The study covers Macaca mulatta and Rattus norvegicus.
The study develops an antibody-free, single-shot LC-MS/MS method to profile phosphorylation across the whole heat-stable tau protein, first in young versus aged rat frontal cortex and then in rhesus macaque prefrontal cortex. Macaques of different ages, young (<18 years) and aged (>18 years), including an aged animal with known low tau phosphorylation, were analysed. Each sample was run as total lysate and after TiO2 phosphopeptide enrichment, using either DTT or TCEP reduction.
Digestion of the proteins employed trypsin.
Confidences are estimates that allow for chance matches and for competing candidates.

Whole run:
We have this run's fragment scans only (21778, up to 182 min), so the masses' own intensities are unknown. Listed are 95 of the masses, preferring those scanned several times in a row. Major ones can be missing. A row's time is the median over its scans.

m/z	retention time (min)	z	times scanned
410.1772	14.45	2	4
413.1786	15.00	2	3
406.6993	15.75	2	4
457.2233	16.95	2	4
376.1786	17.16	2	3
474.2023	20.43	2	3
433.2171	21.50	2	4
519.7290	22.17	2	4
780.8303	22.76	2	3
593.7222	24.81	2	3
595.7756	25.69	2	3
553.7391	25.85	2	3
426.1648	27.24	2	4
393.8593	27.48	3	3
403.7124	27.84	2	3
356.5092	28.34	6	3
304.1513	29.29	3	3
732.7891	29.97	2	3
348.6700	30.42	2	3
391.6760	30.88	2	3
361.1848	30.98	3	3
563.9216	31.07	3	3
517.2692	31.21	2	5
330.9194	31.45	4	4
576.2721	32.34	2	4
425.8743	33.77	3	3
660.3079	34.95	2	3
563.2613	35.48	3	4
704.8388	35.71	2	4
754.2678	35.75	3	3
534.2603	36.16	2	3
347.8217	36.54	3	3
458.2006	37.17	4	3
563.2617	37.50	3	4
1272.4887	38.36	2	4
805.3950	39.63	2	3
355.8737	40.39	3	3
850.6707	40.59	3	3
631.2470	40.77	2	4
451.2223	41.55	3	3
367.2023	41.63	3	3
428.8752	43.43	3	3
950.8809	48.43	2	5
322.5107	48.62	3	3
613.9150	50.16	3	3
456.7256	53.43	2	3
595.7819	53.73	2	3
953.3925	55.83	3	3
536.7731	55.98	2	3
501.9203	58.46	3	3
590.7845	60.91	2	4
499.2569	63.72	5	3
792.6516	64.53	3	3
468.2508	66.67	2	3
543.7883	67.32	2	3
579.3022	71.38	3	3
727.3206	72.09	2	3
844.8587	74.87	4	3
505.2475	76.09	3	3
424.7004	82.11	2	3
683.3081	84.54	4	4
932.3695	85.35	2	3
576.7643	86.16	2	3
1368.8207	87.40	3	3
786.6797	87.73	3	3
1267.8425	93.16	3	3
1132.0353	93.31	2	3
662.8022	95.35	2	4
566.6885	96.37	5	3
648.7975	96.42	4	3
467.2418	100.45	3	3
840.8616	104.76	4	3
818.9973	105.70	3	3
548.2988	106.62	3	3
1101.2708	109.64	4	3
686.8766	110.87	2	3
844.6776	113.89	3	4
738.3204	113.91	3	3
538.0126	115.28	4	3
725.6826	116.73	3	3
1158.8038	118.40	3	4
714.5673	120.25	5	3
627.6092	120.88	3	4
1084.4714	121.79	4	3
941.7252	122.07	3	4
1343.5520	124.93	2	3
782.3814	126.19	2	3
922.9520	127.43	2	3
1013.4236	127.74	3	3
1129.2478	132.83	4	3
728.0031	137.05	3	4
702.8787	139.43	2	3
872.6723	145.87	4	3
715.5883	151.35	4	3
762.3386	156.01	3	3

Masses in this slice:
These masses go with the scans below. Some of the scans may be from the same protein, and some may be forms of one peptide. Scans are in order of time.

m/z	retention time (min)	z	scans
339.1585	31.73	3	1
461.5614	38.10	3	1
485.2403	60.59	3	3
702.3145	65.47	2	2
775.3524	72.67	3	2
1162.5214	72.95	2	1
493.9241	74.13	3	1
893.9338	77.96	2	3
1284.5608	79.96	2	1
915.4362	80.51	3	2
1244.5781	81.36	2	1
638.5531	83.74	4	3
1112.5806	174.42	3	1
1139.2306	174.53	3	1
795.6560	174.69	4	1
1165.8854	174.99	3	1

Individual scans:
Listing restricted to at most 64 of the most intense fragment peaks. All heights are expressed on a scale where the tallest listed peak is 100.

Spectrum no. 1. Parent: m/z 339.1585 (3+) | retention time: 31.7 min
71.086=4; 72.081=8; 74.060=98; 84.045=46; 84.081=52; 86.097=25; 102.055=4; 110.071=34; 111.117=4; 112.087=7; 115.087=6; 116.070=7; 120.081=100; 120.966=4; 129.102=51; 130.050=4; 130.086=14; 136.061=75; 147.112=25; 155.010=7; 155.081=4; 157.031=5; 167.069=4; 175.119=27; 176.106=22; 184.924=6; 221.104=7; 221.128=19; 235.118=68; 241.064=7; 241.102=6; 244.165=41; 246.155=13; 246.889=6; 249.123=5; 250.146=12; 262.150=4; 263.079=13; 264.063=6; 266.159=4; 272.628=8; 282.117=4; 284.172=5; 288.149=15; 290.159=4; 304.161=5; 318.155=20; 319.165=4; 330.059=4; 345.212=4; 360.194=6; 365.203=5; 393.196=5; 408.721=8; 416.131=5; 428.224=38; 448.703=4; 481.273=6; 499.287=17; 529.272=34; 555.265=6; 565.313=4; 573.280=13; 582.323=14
Peak identities:
* 74.060 = y1++
* 84.081 = immonium K-NH3
* 110.071 = immonium H
* 129.102 = y1-H2O+
* 130.086 = y1-NH3+
* 147.112 = y1+
* 244.165 = y2+
* 250.146 = y5++
* 318.155 = b3-H2O+
* 345.212 = y3+
* 360.194 = y7-H3PO4++
* 408.721 = y8-H3PO4++
* 416.131 = internal PHT[+79.9663]
* 448.703 = y8-H2O++
* 481.273 = y5-H2O+
* 499.287 = y5+
* 573.280 = b6-H3PO4+
* 582.323 = y6-H3PO4+
Top hit: TPHT[+79.9663]PGTPK
How sure: 90%
Competing matches: T[+79.9663]PHTPGTPK (10%)
Protein: Microtubule-associated protein (MAP2, F6Y384)

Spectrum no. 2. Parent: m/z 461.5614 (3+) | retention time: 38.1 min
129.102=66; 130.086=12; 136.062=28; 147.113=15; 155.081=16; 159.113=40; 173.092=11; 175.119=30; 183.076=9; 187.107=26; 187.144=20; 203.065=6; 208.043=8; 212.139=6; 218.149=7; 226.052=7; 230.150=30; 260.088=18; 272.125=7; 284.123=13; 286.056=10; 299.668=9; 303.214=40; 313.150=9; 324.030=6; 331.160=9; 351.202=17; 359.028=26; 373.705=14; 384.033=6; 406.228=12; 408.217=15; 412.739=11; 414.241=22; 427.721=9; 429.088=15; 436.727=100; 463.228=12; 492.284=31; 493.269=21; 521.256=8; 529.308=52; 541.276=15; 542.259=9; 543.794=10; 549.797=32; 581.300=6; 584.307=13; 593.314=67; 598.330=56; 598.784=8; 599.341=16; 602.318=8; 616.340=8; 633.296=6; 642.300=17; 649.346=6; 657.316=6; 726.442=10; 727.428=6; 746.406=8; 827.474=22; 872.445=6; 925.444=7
Peak identities:
* 159.113 = a2+
* 175.119 = y1+
* 187.107 = b2+
* 203.065 = internal SD
* 212.139 = internal TK-H2O
* 230.150 = internal TK
* 260.088 = internal SDG
* 272.125 = internal DGV
* 284.123 = b3-H2O+
* 299.668 = y5-H3PO4++
* 303.214 = y2+
* 414.241 = y3-H2O+
* 463.228 = y7++
* 492.284 = y9-H3PO4++
* 529.308 = y4+
* 541.276 = y9++
* 549.797 = y10-H3PO4++
* 593.314 = y11-H3PO4++
* 598.330 = y5-H3PO4+
* 598.784 = y10++
* 633.296 = y11-H2O++
* 642.300 = y11++
* 827.474 = y7-H3PO4+
* 925.444 = y7+
Top hit: VSDGVTKS[+79.9663]PEKR
How sure: 95%
Protein: Microtubule-associated protein (MAP2, F6Y384)

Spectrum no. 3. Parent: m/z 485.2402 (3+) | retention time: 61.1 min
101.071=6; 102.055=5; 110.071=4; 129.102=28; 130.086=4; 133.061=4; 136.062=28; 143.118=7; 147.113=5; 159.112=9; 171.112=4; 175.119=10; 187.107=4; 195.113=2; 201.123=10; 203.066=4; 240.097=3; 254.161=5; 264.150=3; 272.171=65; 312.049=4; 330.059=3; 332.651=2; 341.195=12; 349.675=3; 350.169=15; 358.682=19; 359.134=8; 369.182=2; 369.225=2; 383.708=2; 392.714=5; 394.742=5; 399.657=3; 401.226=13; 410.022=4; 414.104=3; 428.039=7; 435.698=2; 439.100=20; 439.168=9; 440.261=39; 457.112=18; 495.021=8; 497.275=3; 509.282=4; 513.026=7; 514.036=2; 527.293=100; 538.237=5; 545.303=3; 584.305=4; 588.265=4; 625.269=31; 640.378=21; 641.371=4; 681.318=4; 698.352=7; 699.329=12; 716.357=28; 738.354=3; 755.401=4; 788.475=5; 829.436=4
Peak identities:
* 101.071 = immonium Q
* 102.055 = immonium E
* 129.102 = b2++
* 159.112 = internal SV-CO
* 175.119 = y1+
* 187.107 = internal SV
* 201.123 = internal IS
* 203.066 = internal SD
* 254.161 = y2-H2O+
* 264.150 = y5-H3PO4++
* 272.171 = y2+
* 341.195 = y3-H3PO4+
* 349.675 = b6-H2O++
* 350.169 = b6-NH3++
* 358.682 = b6++
* 439.168 = y3+
* 440.261 = y4-H3PO4+
* 497.275 = b4-NH3+
* 527.293 = y5-H3PO4+
* 538.237 = y4+
* 584.305 = b5-NH3+
* 625.269 = y5+
* 640.378 = y6-H3PO4+
* 698.352 = b6-H2O+
* 699.329 = b6-NH3+
* 716.357 = b6+
* 738.354 = y6+
* 755.401 = y7-H3PO4+
* 829.436 = b7+
Top hit: KKEQSDISVS[+79.9663]PR
How sure: 99%
Protein: Arginine/serine-rich coiled-coil protein 2 (RSRC2, H9ZCK2)

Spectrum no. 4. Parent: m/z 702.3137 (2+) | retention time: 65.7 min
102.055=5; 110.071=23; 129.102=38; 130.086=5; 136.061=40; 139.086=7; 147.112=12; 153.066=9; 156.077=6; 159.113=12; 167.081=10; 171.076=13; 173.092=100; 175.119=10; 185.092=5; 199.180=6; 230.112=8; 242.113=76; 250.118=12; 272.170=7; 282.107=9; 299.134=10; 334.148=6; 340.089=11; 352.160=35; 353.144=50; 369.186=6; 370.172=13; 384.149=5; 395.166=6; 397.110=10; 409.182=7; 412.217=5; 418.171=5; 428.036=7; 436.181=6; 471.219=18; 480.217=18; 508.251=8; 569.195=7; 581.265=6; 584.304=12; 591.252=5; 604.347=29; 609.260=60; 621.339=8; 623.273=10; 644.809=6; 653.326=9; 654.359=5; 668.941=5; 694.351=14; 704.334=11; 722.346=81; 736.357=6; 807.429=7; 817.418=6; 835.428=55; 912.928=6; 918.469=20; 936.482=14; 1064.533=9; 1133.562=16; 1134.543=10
Peak identities:
* 102.055 = immonium E
* 110.071 = immonium H
* 173.092 = y2+
* 230.112 = internal TQ
* 242.113 = y3-H3PO4+
* 334.148 = b3-H2O+
* 340.089 = y3+
* 352.160 = b3+
* 370.172 = y4-H3PO4+
* 395.166 = internal HGAE
* 397.110 = internal TQS[+79.9663]
* 409.182 = b4+
* 471.219 = y5-H3PO4+
* 480.217 = b5+
* 569.195 = y5+
* 581.265 = a6+
* 584.304 = y6-H3PO4+
* 591.252 = b6-H2O+
* 609.260 = b6+
* 653.326 = precursor-H3PO4++
* 694.351 = a7+
* 704.334 = b7-H2O+
* 722.346 = b7+
* 807.429 = a8+
* 817.418 = b8-H2O+
* 835.428 = b8+
* 918.469 = b9-H2O+
* 936.482 = b9+
* 1064.533 = b10+
* 1133.562 = b11-H3PO4+
Top hit: VDHGAEIITQS[+79.9663]PG
How sure: 99%
Protein: Microtubule-associated protein (MAP2, F6Y384)

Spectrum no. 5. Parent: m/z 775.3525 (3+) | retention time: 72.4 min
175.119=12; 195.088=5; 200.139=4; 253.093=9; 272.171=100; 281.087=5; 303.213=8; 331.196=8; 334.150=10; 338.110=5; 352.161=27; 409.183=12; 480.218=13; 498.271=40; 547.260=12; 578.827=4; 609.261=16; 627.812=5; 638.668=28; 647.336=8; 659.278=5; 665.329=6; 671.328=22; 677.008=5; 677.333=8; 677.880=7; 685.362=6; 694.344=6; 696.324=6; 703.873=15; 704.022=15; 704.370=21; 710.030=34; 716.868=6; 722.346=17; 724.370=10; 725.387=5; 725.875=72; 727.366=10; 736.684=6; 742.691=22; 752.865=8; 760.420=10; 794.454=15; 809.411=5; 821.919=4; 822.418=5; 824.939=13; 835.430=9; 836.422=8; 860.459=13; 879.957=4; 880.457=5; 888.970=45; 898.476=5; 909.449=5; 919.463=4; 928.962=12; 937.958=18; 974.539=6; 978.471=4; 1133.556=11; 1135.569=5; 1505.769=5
Compared with scan 4, this peptide measures about 920.42 Da heavier. Shared peaks include scan 4's b3+, b4+, b5+, b6+, b7+ and b8+.
Peak identities:
* 175.119 = y1+
* 195.088 = internal HG
* 253.093 = internal DH
* 272.171 = y2+
* 334.150 = b3-H2O+
* 338.110 = internal VAS[+79.9663]
* 352.161 = b3+
* 409.183 = b4+
* 480.218 = b5+
* 498.271 = y10-H3PO4++
* 547.260 = y10++
* 609.261 = b6+
* 685.362 = y7-H3PO4+
* 696.324 = y13-H3PO4++
* 722.346 = b7+
* 742.691 = precursor-H3PO4+++
* 752.865 = y14-H3PO4++
* 835.430 = b8+
* 898.476 = y9-H3PO4+
* 909.449 = y17-H3PO4++
* 937.958 = y18-H3PO4++
* 1133.556 = b11-H3PO4+
Top hit: VDHGAEIITQS[+79.9663]PGRSSVAS[+79.9663]PR
How sure: 70%
Competing matches: VDHGAEIITQS[+79.9663]PGRSS[+79.9663]VASPR (10%); VDHGAEIITQS[+79.9663]PGRS[+79.9663]SVASPR (10%); VDHGAEIIT[+79.9663]QSPGRSSVAS[+79.9663]PR (10%)
Protein: Microtubule-associated protein (MAP2, F6Y384)

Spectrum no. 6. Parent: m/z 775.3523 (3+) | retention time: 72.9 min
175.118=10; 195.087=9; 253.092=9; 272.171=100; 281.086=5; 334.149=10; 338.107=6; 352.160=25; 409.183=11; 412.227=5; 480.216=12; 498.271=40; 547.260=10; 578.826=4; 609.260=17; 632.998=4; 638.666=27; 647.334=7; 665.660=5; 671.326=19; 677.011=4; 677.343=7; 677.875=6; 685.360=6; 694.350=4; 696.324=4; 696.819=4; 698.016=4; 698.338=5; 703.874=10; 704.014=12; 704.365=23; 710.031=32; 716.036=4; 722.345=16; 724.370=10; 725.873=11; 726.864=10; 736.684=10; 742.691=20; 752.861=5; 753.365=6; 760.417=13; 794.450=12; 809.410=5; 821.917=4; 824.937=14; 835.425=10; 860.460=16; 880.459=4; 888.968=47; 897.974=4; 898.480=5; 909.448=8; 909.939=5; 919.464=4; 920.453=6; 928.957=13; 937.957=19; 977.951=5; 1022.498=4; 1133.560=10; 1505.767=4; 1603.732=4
Against scan 4, this peptide measures about 920.42 Da heavier. Recurring here: that scan's b3+, b4+, b5+, b6+, b7+ and b8+.
Peak identities:
* 175.118 = y1+
* 195.087 = internal HG
* 253.092 = internal DH
* 272.171 = y2+
* 334.149 = b3-H2O+
* 338.107 = internal VAS[+79.9663]
* 352.160 = b3+
* 409.183 = b4+
* 412.227 = y4-H3PO4+
* 480.216 = b5+
* 498.271 = y10-H3PO4++
* 547.260 = y10++
* 609.260 = b6+
* 685.360 = y7-H3PO4+
* 694.350 = a7+
* 696.324 = y13-H3PO4++
* 696.819 = y13-H3PO4++ isotope
* 722.345 = b7+
* 742.691 = precursor-H3PO4+++
* 752.861 = y14-H3PO4++
* 753.365 = y14-H3PO4++ isotope
* 835.425 = b8+
* 898.480 = y9-H3PO4+
* 909.448 = y17-H3PO4++
* 937.957 = y18-H3PO4++
* 977.951 = b19-H3PO4++
* 1133.560 = b11-H3PO4+
Top hit: VDHGAEIITQS[+79.9663]PGRSSVAS[+79.9663]PR
How sure: 85%
Competing matches: VDHGAEIIT[+79.9663]QSPGRSSVAS[+79.9663]PR (10%)
Protein: Microtubule-associated protein (MAP2, F6Y384)

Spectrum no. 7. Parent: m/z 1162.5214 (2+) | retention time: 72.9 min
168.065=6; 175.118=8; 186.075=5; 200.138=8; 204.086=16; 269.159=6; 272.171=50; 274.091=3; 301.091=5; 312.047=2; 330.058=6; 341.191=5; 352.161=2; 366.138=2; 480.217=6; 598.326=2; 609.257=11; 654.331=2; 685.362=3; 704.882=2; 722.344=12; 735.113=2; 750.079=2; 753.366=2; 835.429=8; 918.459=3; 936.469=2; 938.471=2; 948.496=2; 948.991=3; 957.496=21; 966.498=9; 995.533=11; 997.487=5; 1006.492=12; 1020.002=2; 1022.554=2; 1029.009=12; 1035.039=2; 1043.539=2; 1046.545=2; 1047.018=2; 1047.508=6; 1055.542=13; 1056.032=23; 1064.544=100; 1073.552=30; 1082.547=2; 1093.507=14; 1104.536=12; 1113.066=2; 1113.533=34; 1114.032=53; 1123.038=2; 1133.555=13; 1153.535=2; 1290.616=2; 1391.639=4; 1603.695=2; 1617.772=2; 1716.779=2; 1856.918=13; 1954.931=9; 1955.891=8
Same neutral mass as scan 6, in a different charge state and at about the same time. Shared peaks include that scan's b3+, b5+, b6+, b7+, b8+, y1+ and y2+.
Peak identities:
* 175.118 = y1+
* 272.171 = y2+
* 341.191 = y3-H3PO4+
* 352.161 = b3+
* 480.217 = b5+
* 598.326 = y6-H3PO4+
* 609.257 = b6+
* 685.362 = y7-H3PO4+
* 722.344 = b7+
* 835.429 = b8+
* 918.459 = b9-H2O+
* 936.469 = b9+
* 995.533 = y10-H3PO4+
* 1006.492 = y19-H3PO4++
* 1047.508 = b10-NH3+
* 1064.544 = b10+
* 1093.507 = y10+
* 1113.533 = precursor-H3PO4++
* 1114.032 = precursor-H3PO4++ isotope
* 1133.555 = b11-H3PO4+
* 1391.639 = y13-H3PO4+
* 1617.772 = b16-H3PO4+
Top hit: VDHGAEIITQS[+79.9663]PGRSSVAS[+79.9663]PR
How sure: 98%
Protein: Microtubule-associated protein (MAP2, F6Y384)

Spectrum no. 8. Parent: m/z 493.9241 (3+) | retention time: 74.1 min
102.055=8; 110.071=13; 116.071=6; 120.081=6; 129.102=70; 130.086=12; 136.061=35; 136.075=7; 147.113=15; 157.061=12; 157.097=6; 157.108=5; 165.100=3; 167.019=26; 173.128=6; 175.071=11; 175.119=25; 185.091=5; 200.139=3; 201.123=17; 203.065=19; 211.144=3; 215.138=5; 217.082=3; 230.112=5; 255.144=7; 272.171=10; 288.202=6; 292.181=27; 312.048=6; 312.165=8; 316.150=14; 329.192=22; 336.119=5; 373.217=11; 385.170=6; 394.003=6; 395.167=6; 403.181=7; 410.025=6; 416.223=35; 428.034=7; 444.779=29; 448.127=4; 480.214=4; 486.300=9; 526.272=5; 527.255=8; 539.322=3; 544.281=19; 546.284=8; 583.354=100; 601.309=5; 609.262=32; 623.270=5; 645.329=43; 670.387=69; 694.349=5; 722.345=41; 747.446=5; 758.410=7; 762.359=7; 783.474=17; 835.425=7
Compared with scan 4, this peptide measures about 76.14 Da heavier. Recurring here: that scan's b5+, b6+, b7+ and b8+. Moved by the same mass: scan 4's y3+ to 416.223 (y4+ here), y5+ to 645.329 (y6+ here).
Peak identities:
* 102.055 = immonium E
* 110.071 = immonium H
* 157.108 = y1-H2O+
* 165.100 = y3++
* 175.119 = y1+
* 312.165 = y3-NH3+
* 329.192 = y3+
* 395.167 = internal HGAE
* 416.223 = y4+
* 480.214 = b5+
* 526.272 = y5-H2O+
* 527.255 = y5-NH3+
* 544.281 = y5+
* 609.262 = b6+
* 645.329 = y6+
* 694.349 = a7+
* 722.345 = b7+
* 758.410 = y7+
* 835.425 = b8+
Top hit: VDHGAEIITQSPGR
How sure: 98%
Protein: Microtubule-associated protein (MAP2, F6Y384)

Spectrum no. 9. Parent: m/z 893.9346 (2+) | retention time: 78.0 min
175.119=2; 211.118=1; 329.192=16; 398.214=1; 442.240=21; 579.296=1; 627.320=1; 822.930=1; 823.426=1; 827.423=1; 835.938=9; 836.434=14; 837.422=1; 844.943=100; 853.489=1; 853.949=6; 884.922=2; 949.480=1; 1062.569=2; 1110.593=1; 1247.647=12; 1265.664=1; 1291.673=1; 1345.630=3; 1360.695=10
Peak identities:
* 175.119 = y1+
* 211.118 = b2-NH3+
* 329.192 = y3+
* 398.214 = y4-H3PO4+
* 442.240 = b4+
* 579.296 = b5+
* 627.320 = y6-H3PO4+
* 844.943 = precursor-H3PO4++
* 853.489 = y8-H3PO4+
* 884.922 = precursor-H2O++
* 949.480 = b9+
* 1062.569 = b10+
* 1110.593 = y11-H3PO4+
* 1247.647 = y12-H3PO4+
* 1291.673 = b12+
* 1345.630 = y12+
* 1360.695 = b13-H3PO4+
Top hit: ARVDHGAEIITQS[+79.9663]PGR
How sure: 99%
Protein: Microtubule-associated protein (MAP2, F6Y384)

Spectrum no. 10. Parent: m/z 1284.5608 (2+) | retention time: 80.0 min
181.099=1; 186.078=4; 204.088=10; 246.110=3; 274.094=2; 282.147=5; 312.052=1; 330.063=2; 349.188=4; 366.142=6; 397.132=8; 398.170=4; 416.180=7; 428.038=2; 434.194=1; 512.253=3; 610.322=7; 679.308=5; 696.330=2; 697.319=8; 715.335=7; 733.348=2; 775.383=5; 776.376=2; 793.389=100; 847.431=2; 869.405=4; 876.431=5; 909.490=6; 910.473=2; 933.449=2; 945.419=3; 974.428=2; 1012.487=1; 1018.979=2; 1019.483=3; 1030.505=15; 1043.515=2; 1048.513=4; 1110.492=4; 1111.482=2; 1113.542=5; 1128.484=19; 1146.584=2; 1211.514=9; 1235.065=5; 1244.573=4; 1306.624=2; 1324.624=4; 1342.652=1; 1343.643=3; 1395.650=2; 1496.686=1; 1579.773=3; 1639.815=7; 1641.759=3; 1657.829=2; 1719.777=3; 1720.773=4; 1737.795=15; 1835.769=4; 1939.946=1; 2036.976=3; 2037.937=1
Peak identities:
* 246.110 = b3+
* 282.147 = internal PPS
* 349.188 = y3+
* 416.180 = b5-H2O+
* 434.194 = b5+
* 512.253 = y4+
* 679.308 = y6-NH3+
* 696.330 = y6+
* 715.335 = b8-H2O+
* 733.348 = b8+
* 775.383 = y7-H2O+
* 776.376 = y7-NH3+
* 793.389 = y7+
* 869.405 = b10-H2O+
* 876.431 = y8-H3PO4+
* 933.449 = y9-H3PO4+
* 974.428 = b11+
* 1018.979 = y20-H3PO4++
* 1019.483 = y20-H3PO4++ isotope
* 1030.505 = y10-H3PO4+
* 1110.492 = y10-H2O+
* 1128.484 = y10+
* 1211.514 = y11-H3PO4+
* 1324.624 = y12-H3PO4+
* 1342.652 = b15-H3PO4+
* 1395.650 = y13-H3PO4+
* 1496.686 = y14-H3PO4+
* 1737.795 = y17-H3PO4+
* 1835.769 = y17+
* 2036.976 = y20-H3PO4+
Top hit: SGTSTPTTPGSTAIT[+79.9663]PGT[+79.9663]PPSYSSR
How sure: 90%
Protein: Microtubule-associated protein (MAP2, F6Y384)

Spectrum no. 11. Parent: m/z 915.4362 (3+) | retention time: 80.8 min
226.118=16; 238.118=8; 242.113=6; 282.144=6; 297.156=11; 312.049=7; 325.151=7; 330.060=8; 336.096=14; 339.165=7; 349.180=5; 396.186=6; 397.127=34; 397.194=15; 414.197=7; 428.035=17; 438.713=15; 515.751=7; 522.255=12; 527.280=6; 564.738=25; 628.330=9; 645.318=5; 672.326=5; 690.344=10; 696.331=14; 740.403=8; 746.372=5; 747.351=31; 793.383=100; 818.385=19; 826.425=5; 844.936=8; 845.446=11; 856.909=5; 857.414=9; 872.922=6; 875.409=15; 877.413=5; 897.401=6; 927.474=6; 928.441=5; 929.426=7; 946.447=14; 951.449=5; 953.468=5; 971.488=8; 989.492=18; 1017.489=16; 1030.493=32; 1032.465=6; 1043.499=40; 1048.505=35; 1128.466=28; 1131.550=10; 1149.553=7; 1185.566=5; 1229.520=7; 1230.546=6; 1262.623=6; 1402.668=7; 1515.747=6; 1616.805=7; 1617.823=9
Relative to scan 10, this peptide measures about 176.18 Da heavier. Shared peaks include scan 10's y3+, y6+, y7+ and y10+.
Peak identities:
* 242.113 = internal PGS
* 282.144 = internal PPS
* 336.096 = internal PGT[+79.9663]
* 349.180 = y3+
* 397.194 = y7++
* 414.197 = internal PGSTA
* 438.713 = y8-H3PO4++
* 515.751 = y10-H3PO4++
* 527.280 = internal PGSTAI
* 564.738 = y10++
* 672.326 = b8-H2O+
* 690.344 = b8+
* 696.331 = y6+
* 793.383 = y7+
* 927.474 = b21-H3PO4++
* 971.488 = b11-H2O+
* 989.492 = b11+
* 1030.493 = y10-H3PO4+
* 1128.466 = y10+
* 1131.550 = y11-H3PO4+
* 1149.553 = b25-H3PO4++
* 1229.520 = y11+
* 1402.668 = b16+
* 1515.747 = b17+
* 1616.805 = b18+
Top hit: AGKSGTSTPTTPGSTAITPGT[+79.9663]PPSYSSR
How sure: 85%
Protein: Microtubule-associated protein (MAP2, F6Y384)

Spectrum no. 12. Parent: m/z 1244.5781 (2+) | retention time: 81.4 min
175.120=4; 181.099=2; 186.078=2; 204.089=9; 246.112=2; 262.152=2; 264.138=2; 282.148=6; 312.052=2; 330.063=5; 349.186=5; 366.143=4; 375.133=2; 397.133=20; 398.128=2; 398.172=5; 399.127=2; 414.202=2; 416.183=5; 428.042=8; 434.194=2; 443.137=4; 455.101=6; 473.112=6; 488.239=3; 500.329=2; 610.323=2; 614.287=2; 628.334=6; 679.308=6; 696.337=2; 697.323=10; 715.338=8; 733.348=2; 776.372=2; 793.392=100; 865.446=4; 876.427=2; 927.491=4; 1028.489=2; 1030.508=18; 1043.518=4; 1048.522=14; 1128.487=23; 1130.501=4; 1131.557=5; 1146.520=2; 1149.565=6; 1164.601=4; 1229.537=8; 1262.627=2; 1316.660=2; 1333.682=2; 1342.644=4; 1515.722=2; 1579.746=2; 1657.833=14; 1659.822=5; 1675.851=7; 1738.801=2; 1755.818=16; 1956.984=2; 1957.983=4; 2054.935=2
Compared with scan 10, this peptide measures about 79.97 Da lighter. Shared peaks include that scan's b3+, b5+, b8+, y3+, y6+, y7+ and y10+. Moved by the same mass: scan 10's y17+ to 1755.818.
Peak identities:
* 175.120 = y1+
* 246.112 = b3+
* 262.152 = y2+
* 264.138 = internal PPS-H2O
* 282.148 = internal PPS
* 349.186 = y3+
* 414.202 = internal PGSTA
* 416.183 = b5-H2O+
* 434.194 = b5+
* 614.287 = b7-H2O+
* 679.308 = y6-NH3+
* 696.337 = y6+
* 715.338 = b8-H2O+
* 733.348 = b8+
* 776.372 = y7-NH3+
* 793.392 = y7+
* 876.427 = y8-H3PO4+
* 1030.508 = y10-H3PO4+
* 1128.487 = y10+
* 1131.557 = y11-H3PO4+
* 1146.520 = b13+
* 1229.537 = y11+
* 1342.644 = b15-H2O+
* 1657.833 = y17-H3PO4+
* 1738.801 = y17-NH3+
* 1755.818 = y17+
* 1956.984 = y20-H3PO4+
* 1957.983 = y20-H3PO4+ isotope
* 2054.935 = y20+
Top hit: SGTSTPTTPGSTAITPGT[+79.9663]PPSYSSR
How sure: 70%
Competing matches: SGTSTPTTPGS[+79.9663]TAITPGTPPSYSSR (10%); SGTSTPTTPGST[+79.9663]AITPGTPPSYSSR (5%); SGTSTPTTPGSTAIT[+79.9663]PGTPPSYSSR (5%)
Protein: Microtubule-associated protein (MAP2, F6Y384)

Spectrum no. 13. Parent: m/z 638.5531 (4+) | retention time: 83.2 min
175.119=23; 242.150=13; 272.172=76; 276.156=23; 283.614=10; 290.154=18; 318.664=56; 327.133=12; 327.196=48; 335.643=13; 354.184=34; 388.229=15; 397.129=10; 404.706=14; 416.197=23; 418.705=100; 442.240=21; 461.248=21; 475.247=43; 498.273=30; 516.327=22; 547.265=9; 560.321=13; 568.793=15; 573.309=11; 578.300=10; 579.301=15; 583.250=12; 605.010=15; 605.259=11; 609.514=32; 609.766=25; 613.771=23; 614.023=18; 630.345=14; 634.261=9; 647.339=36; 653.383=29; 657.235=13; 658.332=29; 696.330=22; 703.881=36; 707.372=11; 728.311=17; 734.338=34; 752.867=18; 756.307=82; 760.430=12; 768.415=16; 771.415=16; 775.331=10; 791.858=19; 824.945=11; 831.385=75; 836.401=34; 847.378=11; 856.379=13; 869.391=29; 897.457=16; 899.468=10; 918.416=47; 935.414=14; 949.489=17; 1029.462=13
Peak identities:
* 175.119 = y1+
* 272.172 = y2+
* 290.154 = b5++
* 318.664 = b6++
* 354.184 = b7++
* 418.705 = b8++
* 442.240 = b4+
* 475.247 = b9++
* 498.273 = y10-H3PO4++
* 547.265 = y10++
* 573.309 = b11-H2O++
* 579.301 = b5+
* 696.330 = y13-H3PO4++
* 752.867 = y14-H3PO4++
* 836.401 = b8+
* 949.489 = b9+
Top hit: ARVDHGAEIITQS[+79.9663]PGRSSVAS[+79.9663]PR
How sure: 45%
Competing matches: ARVDHGAEIIT[+79.9663]QSPGRSSVAS[+79.9663]PR (35%)
Protein: Microtubule-associated protein (MAP2, F6Y384), if the peptide is right

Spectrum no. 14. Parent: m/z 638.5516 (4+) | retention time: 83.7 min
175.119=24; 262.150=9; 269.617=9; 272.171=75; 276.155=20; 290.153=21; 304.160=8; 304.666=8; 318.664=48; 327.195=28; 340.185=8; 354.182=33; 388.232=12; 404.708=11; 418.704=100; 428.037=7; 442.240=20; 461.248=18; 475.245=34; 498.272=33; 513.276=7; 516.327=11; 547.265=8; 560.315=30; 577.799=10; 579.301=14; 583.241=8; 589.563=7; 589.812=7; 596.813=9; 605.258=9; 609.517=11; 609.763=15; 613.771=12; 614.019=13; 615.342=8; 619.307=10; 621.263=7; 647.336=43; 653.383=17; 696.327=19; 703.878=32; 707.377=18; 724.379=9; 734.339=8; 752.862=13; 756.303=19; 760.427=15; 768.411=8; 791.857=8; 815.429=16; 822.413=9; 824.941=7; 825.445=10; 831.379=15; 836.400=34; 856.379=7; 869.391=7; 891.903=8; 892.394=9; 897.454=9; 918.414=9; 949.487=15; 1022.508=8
Compared with scan 6, this peptide measures about 227.14 Da heavier. Shared peaks include that scan's y1+, y2+ and y10++. Moved by the same mass: scan 6's b3+ to 579.301 (b5+ here), b6+ to 836.400 (b8+ here), b7+ to 949.487 (b9+ here).
Peak identities:
* 175.119 = y1+
* 272.171 = y2+
* 290.153 = b5++
* 318.664 = b6++
* 354.182 = b7++
* 418.704 = b8++
* 442.240 = b4+
* 475.245 = b9++
* 498.272 = y10-H3PO4++
* 547.265 = y10++
* 579.301 = b5+
* 696.327 = y13-H3PO4++
* 752.862 = y14-H3PO4++
* 836.400 = b8+
* 949.487 = b9+
Top hit: ARVDHGAEIITQS[+79.9663]PGRSSVAS[+79.9663]PR
How sure: 85%
Competing matches: ARVDHGAEIIT[+79.9663]QSPGRSSVAS[+79.9663]PR (5%)
Protein: Microtubule-associated protein (MAP2, F6Y384)

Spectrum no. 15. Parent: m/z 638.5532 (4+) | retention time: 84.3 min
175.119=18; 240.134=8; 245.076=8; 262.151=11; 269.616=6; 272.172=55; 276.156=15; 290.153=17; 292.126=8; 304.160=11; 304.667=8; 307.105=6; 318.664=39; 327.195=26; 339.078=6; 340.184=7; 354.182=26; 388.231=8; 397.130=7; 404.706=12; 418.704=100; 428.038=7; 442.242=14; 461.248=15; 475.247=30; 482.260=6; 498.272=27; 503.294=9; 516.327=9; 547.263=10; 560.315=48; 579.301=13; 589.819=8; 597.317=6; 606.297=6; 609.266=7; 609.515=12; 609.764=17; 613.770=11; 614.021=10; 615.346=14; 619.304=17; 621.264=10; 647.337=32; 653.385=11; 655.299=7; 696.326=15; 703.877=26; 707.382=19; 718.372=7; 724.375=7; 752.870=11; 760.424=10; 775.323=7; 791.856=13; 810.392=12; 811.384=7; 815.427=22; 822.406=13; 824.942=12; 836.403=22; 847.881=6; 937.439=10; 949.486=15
Same precursor as scan 14. Recurring here: scan 14's b7++, b8+, b8++, b9+, b9++, y1+, y2+ and y10++.
Peak identities:
* 175.119 = y1+
* 272.172 = y2+
* 290.153 = b5++
* 318.664 = b6++
* 354.182 = b7++
* 418.704 = b8++
* 442.242 = b4+
* 475.247 = b9++
* 498.272 = y10-H3PO4++
* 547.263 = y10++
* 579.301 = b5+
* 619.304 = b17+++
* 696.326 = y13-H3PO4++
* 752.870 = y14-H3PO4++
* 836.403 = b8+
* 949.486 = b9+
Top hit: ARVDHGAEIITQS[+79.9663]PGRSSVAS[+79.9663]PR
How sure: 85%
Competing matches: ARVDHGAEIIT[+79.9663]QSPGRSSVAS[+79.9663]PR (5%)
Protein: Microtubule-associated protein (MAP2, F6Y384)

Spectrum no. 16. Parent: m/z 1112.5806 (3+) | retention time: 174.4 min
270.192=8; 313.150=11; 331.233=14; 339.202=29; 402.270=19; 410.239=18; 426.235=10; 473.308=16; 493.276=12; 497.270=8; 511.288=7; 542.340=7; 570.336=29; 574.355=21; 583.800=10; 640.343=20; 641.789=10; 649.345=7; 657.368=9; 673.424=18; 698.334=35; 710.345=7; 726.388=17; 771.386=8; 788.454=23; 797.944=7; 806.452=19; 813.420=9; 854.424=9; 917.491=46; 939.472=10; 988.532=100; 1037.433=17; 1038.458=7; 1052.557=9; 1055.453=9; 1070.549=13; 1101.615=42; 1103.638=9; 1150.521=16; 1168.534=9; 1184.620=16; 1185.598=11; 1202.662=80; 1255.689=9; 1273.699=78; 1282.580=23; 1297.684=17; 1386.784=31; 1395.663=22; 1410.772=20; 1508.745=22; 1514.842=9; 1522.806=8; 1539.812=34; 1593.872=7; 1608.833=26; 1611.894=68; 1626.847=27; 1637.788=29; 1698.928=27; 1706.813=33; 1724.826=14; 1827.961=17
Peak identities:
* 270.192 = b2+
* 313.150 = internal SPQ
* 331.233 = y3+
* 339.202 = internal PQL
* 402.270 = y4+
* 410.239 = internal PQLA
* 426.235 = internal SPQL
* 473.308 = y5+
* 511.288 = internal PQLAT
* 542.340 = a5+
* 570.336 = b5+
* 574.355 = y6+
* 640.343 = b6-NH3+
* 641.789 = b12++
* 649.345 = b13-H3PO4++
* 657.368 = b6+
* 673.424 = y7+
* 698.334 = b13++
* 726.388 = b7-H3PO4+
* 788.454 = y8+
* 797.944 = y16-NH3++
* 806.452 = y16++
* 813.420 = b8-H3PO4+
* 917.491 = y9+
* 988.532 = y10+
* 1037.433 = b10-H2O+
* 1055.453 = b10+
* 1070.549 = b11-H3PO4+
* 1101.615 = y11+
* 1150.521 = b11-H2O+
* 1168.534 = b11+
* 1202.662 = y12+
* 1255.689 = y13-H2O+
* 1273.699 = y13+
* 1282.580 = b12+
* 1297.684 = b13-H3PO4+
* 1386.784 = y14+
* 1395.663 = b13+
* 1410.772 = b14-H3PO4+
* 1508.745 = b14+
* 1514.842 = y15+
* 1539.812 = b15-H3PO4+
* 1593.872 = y16-H2O+
* 1611.894 = y16+
* 1626.847 = b16-H3PO4+
* 1637.788 = b15+
* 1698.928 = y17+
* 1706.813 = b16-H2O+
* 1724.826 = b16+
* 1827.961 = y18+
Top hit: RLSNVSS[+79.9663]SGSINLLESPQLATLAEDVTAALAK
How sure: 55%
Competing matches: RLSNVSSS[+79.9663]GSINLLESPQLATLAEDVTAALAK (40%)
Protein: Microtubule-associated protein (MAP2, F6Y384)

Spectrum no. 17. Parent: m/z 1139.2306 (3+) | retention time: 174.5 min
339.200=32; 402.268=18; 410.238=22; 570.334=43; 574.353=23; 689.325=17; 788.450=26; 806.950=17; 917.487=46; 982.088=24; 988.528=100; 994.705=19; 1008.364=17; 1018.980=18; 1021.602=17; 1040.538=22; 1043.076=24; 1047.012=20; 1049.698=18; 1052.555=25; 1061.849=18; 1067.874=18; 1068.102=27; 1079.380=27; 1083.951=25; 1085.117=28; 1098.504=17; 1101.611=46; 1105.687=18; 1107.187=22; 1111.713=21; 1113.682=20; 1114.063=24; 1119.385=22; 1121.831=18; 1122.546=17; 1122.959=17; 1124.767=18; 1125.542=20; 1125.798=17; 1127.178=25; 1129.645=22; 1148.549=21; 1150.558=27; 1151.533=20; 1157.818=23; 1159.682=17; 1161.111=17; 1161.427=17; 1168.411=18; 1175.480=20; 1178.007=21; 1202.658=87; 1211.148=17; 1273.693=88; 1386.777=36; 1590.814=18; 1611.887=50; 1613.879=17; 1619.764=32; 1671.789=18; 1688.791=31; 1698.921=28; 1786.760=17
Peak identities:
* 339.200 = internal PQL
* 402.268 = y4+
* 410.238 = internal PQLA
* 570.334 = b5+
* 574.353 = y6+
* 689.325 = b13-H3PO4++
* 788.450 = y8+
* 917.487 = y9+
* 988.528 = y10+
* 1098.504 = b20-H2O++
* 1101.611 = y11+
* 1202.658 = y12+
* 1273.693 = y13+
* 1386.777 = y14+
* 1611.887 = y16+
* 1619.764 = b15-H3PO4+
* 1698.921 = y17+
* 1786.760 = b16-H2O+
Top hit: RLSNVSSS[+79.9663]GS[+79.9663]INLLESPQLATLAEDVTAALAK
How sure: 15%
Competing matches: RLSNVSS[+79.9663]SGS[+79.9663]INLLESPQLATLAEDVTAALAK (15%); RLSNVS[+79.9663]SSGS[+79.9663]INLLESPQLATLAEDVTAALAK (15%); RLSNVSS[+79.9663]S[+79.9663]GSINLLESPQLATLAEDVTAALAK (10%)
Protein: Microtubule-associated protein (MAP2, F6Y384), if the peptide is right

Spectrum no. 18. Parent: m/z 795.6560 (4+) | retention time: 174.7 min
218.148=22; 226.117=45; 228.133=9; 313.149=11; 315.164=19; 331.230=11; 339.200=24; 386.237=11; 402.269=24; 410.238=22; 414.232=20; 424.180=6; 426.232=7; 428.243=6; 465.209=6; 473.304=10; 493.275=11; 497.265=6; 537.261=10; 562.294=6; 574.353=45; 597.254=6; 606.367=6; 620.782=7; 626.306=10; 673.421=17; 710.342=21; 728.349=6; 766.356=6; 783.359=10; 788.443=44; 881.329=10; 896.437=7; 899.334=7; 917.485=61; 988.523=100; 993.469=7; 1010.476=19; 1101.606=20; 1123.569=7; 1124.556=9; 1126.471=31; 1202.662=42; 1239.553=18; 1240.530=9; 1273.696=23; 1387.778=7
Peak identities:
* 218.148 = y2+
* 226.117 = internal PQ
* 228.133 = internal IN
* 313.149 = internal SPQ
* 315.164 = b3+
* 331.230 = y3+
* 339.200 = internal PQL
* 386.237 = a4+
* 402.269 = y4+
* 410.238 = internal PQLA
* 414.232 = b4+
* 426.232 = internal SPQL
* 473.304 = y5+
* 574.353 = y6+
* 673.421 = y7+
* 788.443 = y8+
* 881.329 = b9-H2O+
* 899.334 = b9+
* 917.485 = y9+
* 988.523 = y10+
* 1101.606 = y11+
* 1126.471 = b11+
* 1202.662 = y12+
* 1239.553 = b12+
* 1273.696 = y13+
Top hit: LSNVSSS[+79.9663]GSINLLESPQLATLAEDVTAALAK
How sure: 35%
Competing matches: LSNVSS[+79.9663]SGSINLLESPQLATLAEDVTAALAK (30%); LSNVSSSGS[+79.9663]INLLESPQLATLAEDVTAALAK (20%); LSNVS[+79.9663]SSGSINLLESPQLATLAEDVTAALAK (15%)
Protein: Microtubule-associated protein (MAP2, F6Y384)

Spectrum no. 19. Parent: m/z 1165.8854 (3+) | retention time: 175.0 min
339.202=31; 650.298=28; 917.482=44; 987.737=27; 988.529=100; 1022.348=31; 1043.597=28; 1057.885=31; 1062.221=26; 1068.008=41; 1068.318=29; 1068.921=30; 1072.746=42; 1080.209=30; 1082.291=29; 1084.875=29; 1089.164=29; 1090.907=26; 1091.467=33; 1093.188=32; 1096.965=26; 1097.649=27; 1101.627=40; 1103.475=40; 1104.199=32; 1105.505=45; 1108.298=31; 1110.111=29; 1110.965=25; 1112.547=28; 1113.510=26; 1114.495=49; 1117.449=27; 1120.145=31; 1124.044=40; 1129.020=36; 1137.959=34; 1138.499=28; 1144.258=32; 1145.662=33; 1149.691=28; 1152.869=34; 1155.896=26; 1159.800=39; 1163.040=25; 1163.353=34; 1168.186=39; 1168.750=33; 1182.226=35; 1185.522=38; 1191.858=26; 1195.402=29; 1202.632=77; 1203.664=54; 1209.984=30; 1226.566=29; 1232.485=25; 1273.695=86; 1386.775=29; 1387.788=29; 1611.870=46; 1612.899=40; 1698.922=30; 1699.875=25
Peak identities:
* 339.202 = internal PQL
* 650.298 = b5+
* 917.482 = y9+
* 988.529 = y10+
* 1103.475 = b19-NH3++
* 1138.499 = b20-H2O++
* 1273.695 = y13+
* 1386.775 = y14+
* 1387.788 = y14+ isotope
* 1611.870 = y16+
* 1698.922 = y17+
Top hit: RLS[+79.9663]NVSSS[+79.9663]GS[+79.9663]INLLESPQLATLAEDVTAALAK
How sure: 10%
Competing matches: RLS[+79.9663]NVS[+79.9663]SSGS[+79.9663]INLLESPQLATLAEDVTAALAK (10%); RLS[+79.9663]NVSS[+79.9663]SGS[+79.9663]INLLESPQLATLAEDVTAALAK (10%); RLS[+79.9663]NVSSSGS[+79.9663]INLLES[+79.9663]PQLATLAEDVTAALAK (10%)
Protein: Microtubule-associated protein (MAP2, F6Y384), if the peptide is right

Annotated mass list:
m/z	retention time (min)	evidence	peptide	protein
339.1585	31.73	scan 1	TPHT[+79.9663]PGTPK (site uncertain)	MAP2
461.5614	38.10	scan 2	VSDGVTKS[+79.9663]PEKR	MAP2
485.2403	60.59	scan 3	KKEQSDISVS[+79.9663]PR	RSRC2
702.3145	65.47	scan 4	VDHGAEIITQS[+79.9663]PG	MAP2
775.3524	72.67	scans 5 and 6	VDHGAEIITQS[+79.9663]PGRSSVAS[+79.9663]PR (site uncertain)	MAP2
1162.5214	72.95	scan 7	VDHGAEIITQS[+79.9663]PGRSSVAS[+79.9663]PR	MAP2
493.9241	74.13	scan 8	VDHGAEIITQSPGR	MAP2
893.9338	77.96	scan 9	ARVDHGAEIITQS[+79.9663]PGR	MAP2
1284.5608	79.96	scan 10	SGTSTPTTPGSTAIT[+79.9663]PGT[+79.9663]PPSYSSR	MAP2
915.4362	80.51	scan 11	AGKSGTSTPTTPGSTAITPGT[+79.9663]PPSYSSR	MAP2
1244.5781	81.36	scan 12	SGTSTPTTPGSTAITPGT[+79.9663]PPSYSSR (site uncertain)	MAP2
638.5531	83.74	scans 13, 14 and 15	ARVDHGAEIITQS[+79.9663]PGRSSVAS[+79.9663]PR (site uncertain)	MAP2
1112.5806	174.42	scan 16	RLSNVSS[+79.9663]SGSINLLESPQLATLAEDVTAALAK (site uncertain)	MAP2
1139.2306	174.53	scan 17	RLSNVSSS[+79.9663]GS[+79.9663]INLLESPQLATLAEDVTAALAK (only a guess)	MAP2, if the peptide is right
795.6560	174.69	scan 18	LSNVSSS[+79.9663]GSINLLESPQLATLAEDVTAALAK (site uncertain)	MAP2
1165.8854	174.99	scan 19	RLS[+79.9663]NVSSS[+79.9663]GS[+79.9663]INLLESPQLATLAEDVTAALAK (only a guess)	MAP2, if the peptide is right

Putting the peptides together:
- Scans 1, 2, 4, 5, 6, 7, 8, 9, 10, 11, 12, 14, 15, 16 and 18: 11 peptides of Microtubule-associated protein (MAP2, F6Y384). These scans cover residues 1527-1538, 1585-1612, 1625-1633 and 1770-1824 of its 1827 residues. Scans 13, 17 and 19 may belong here too.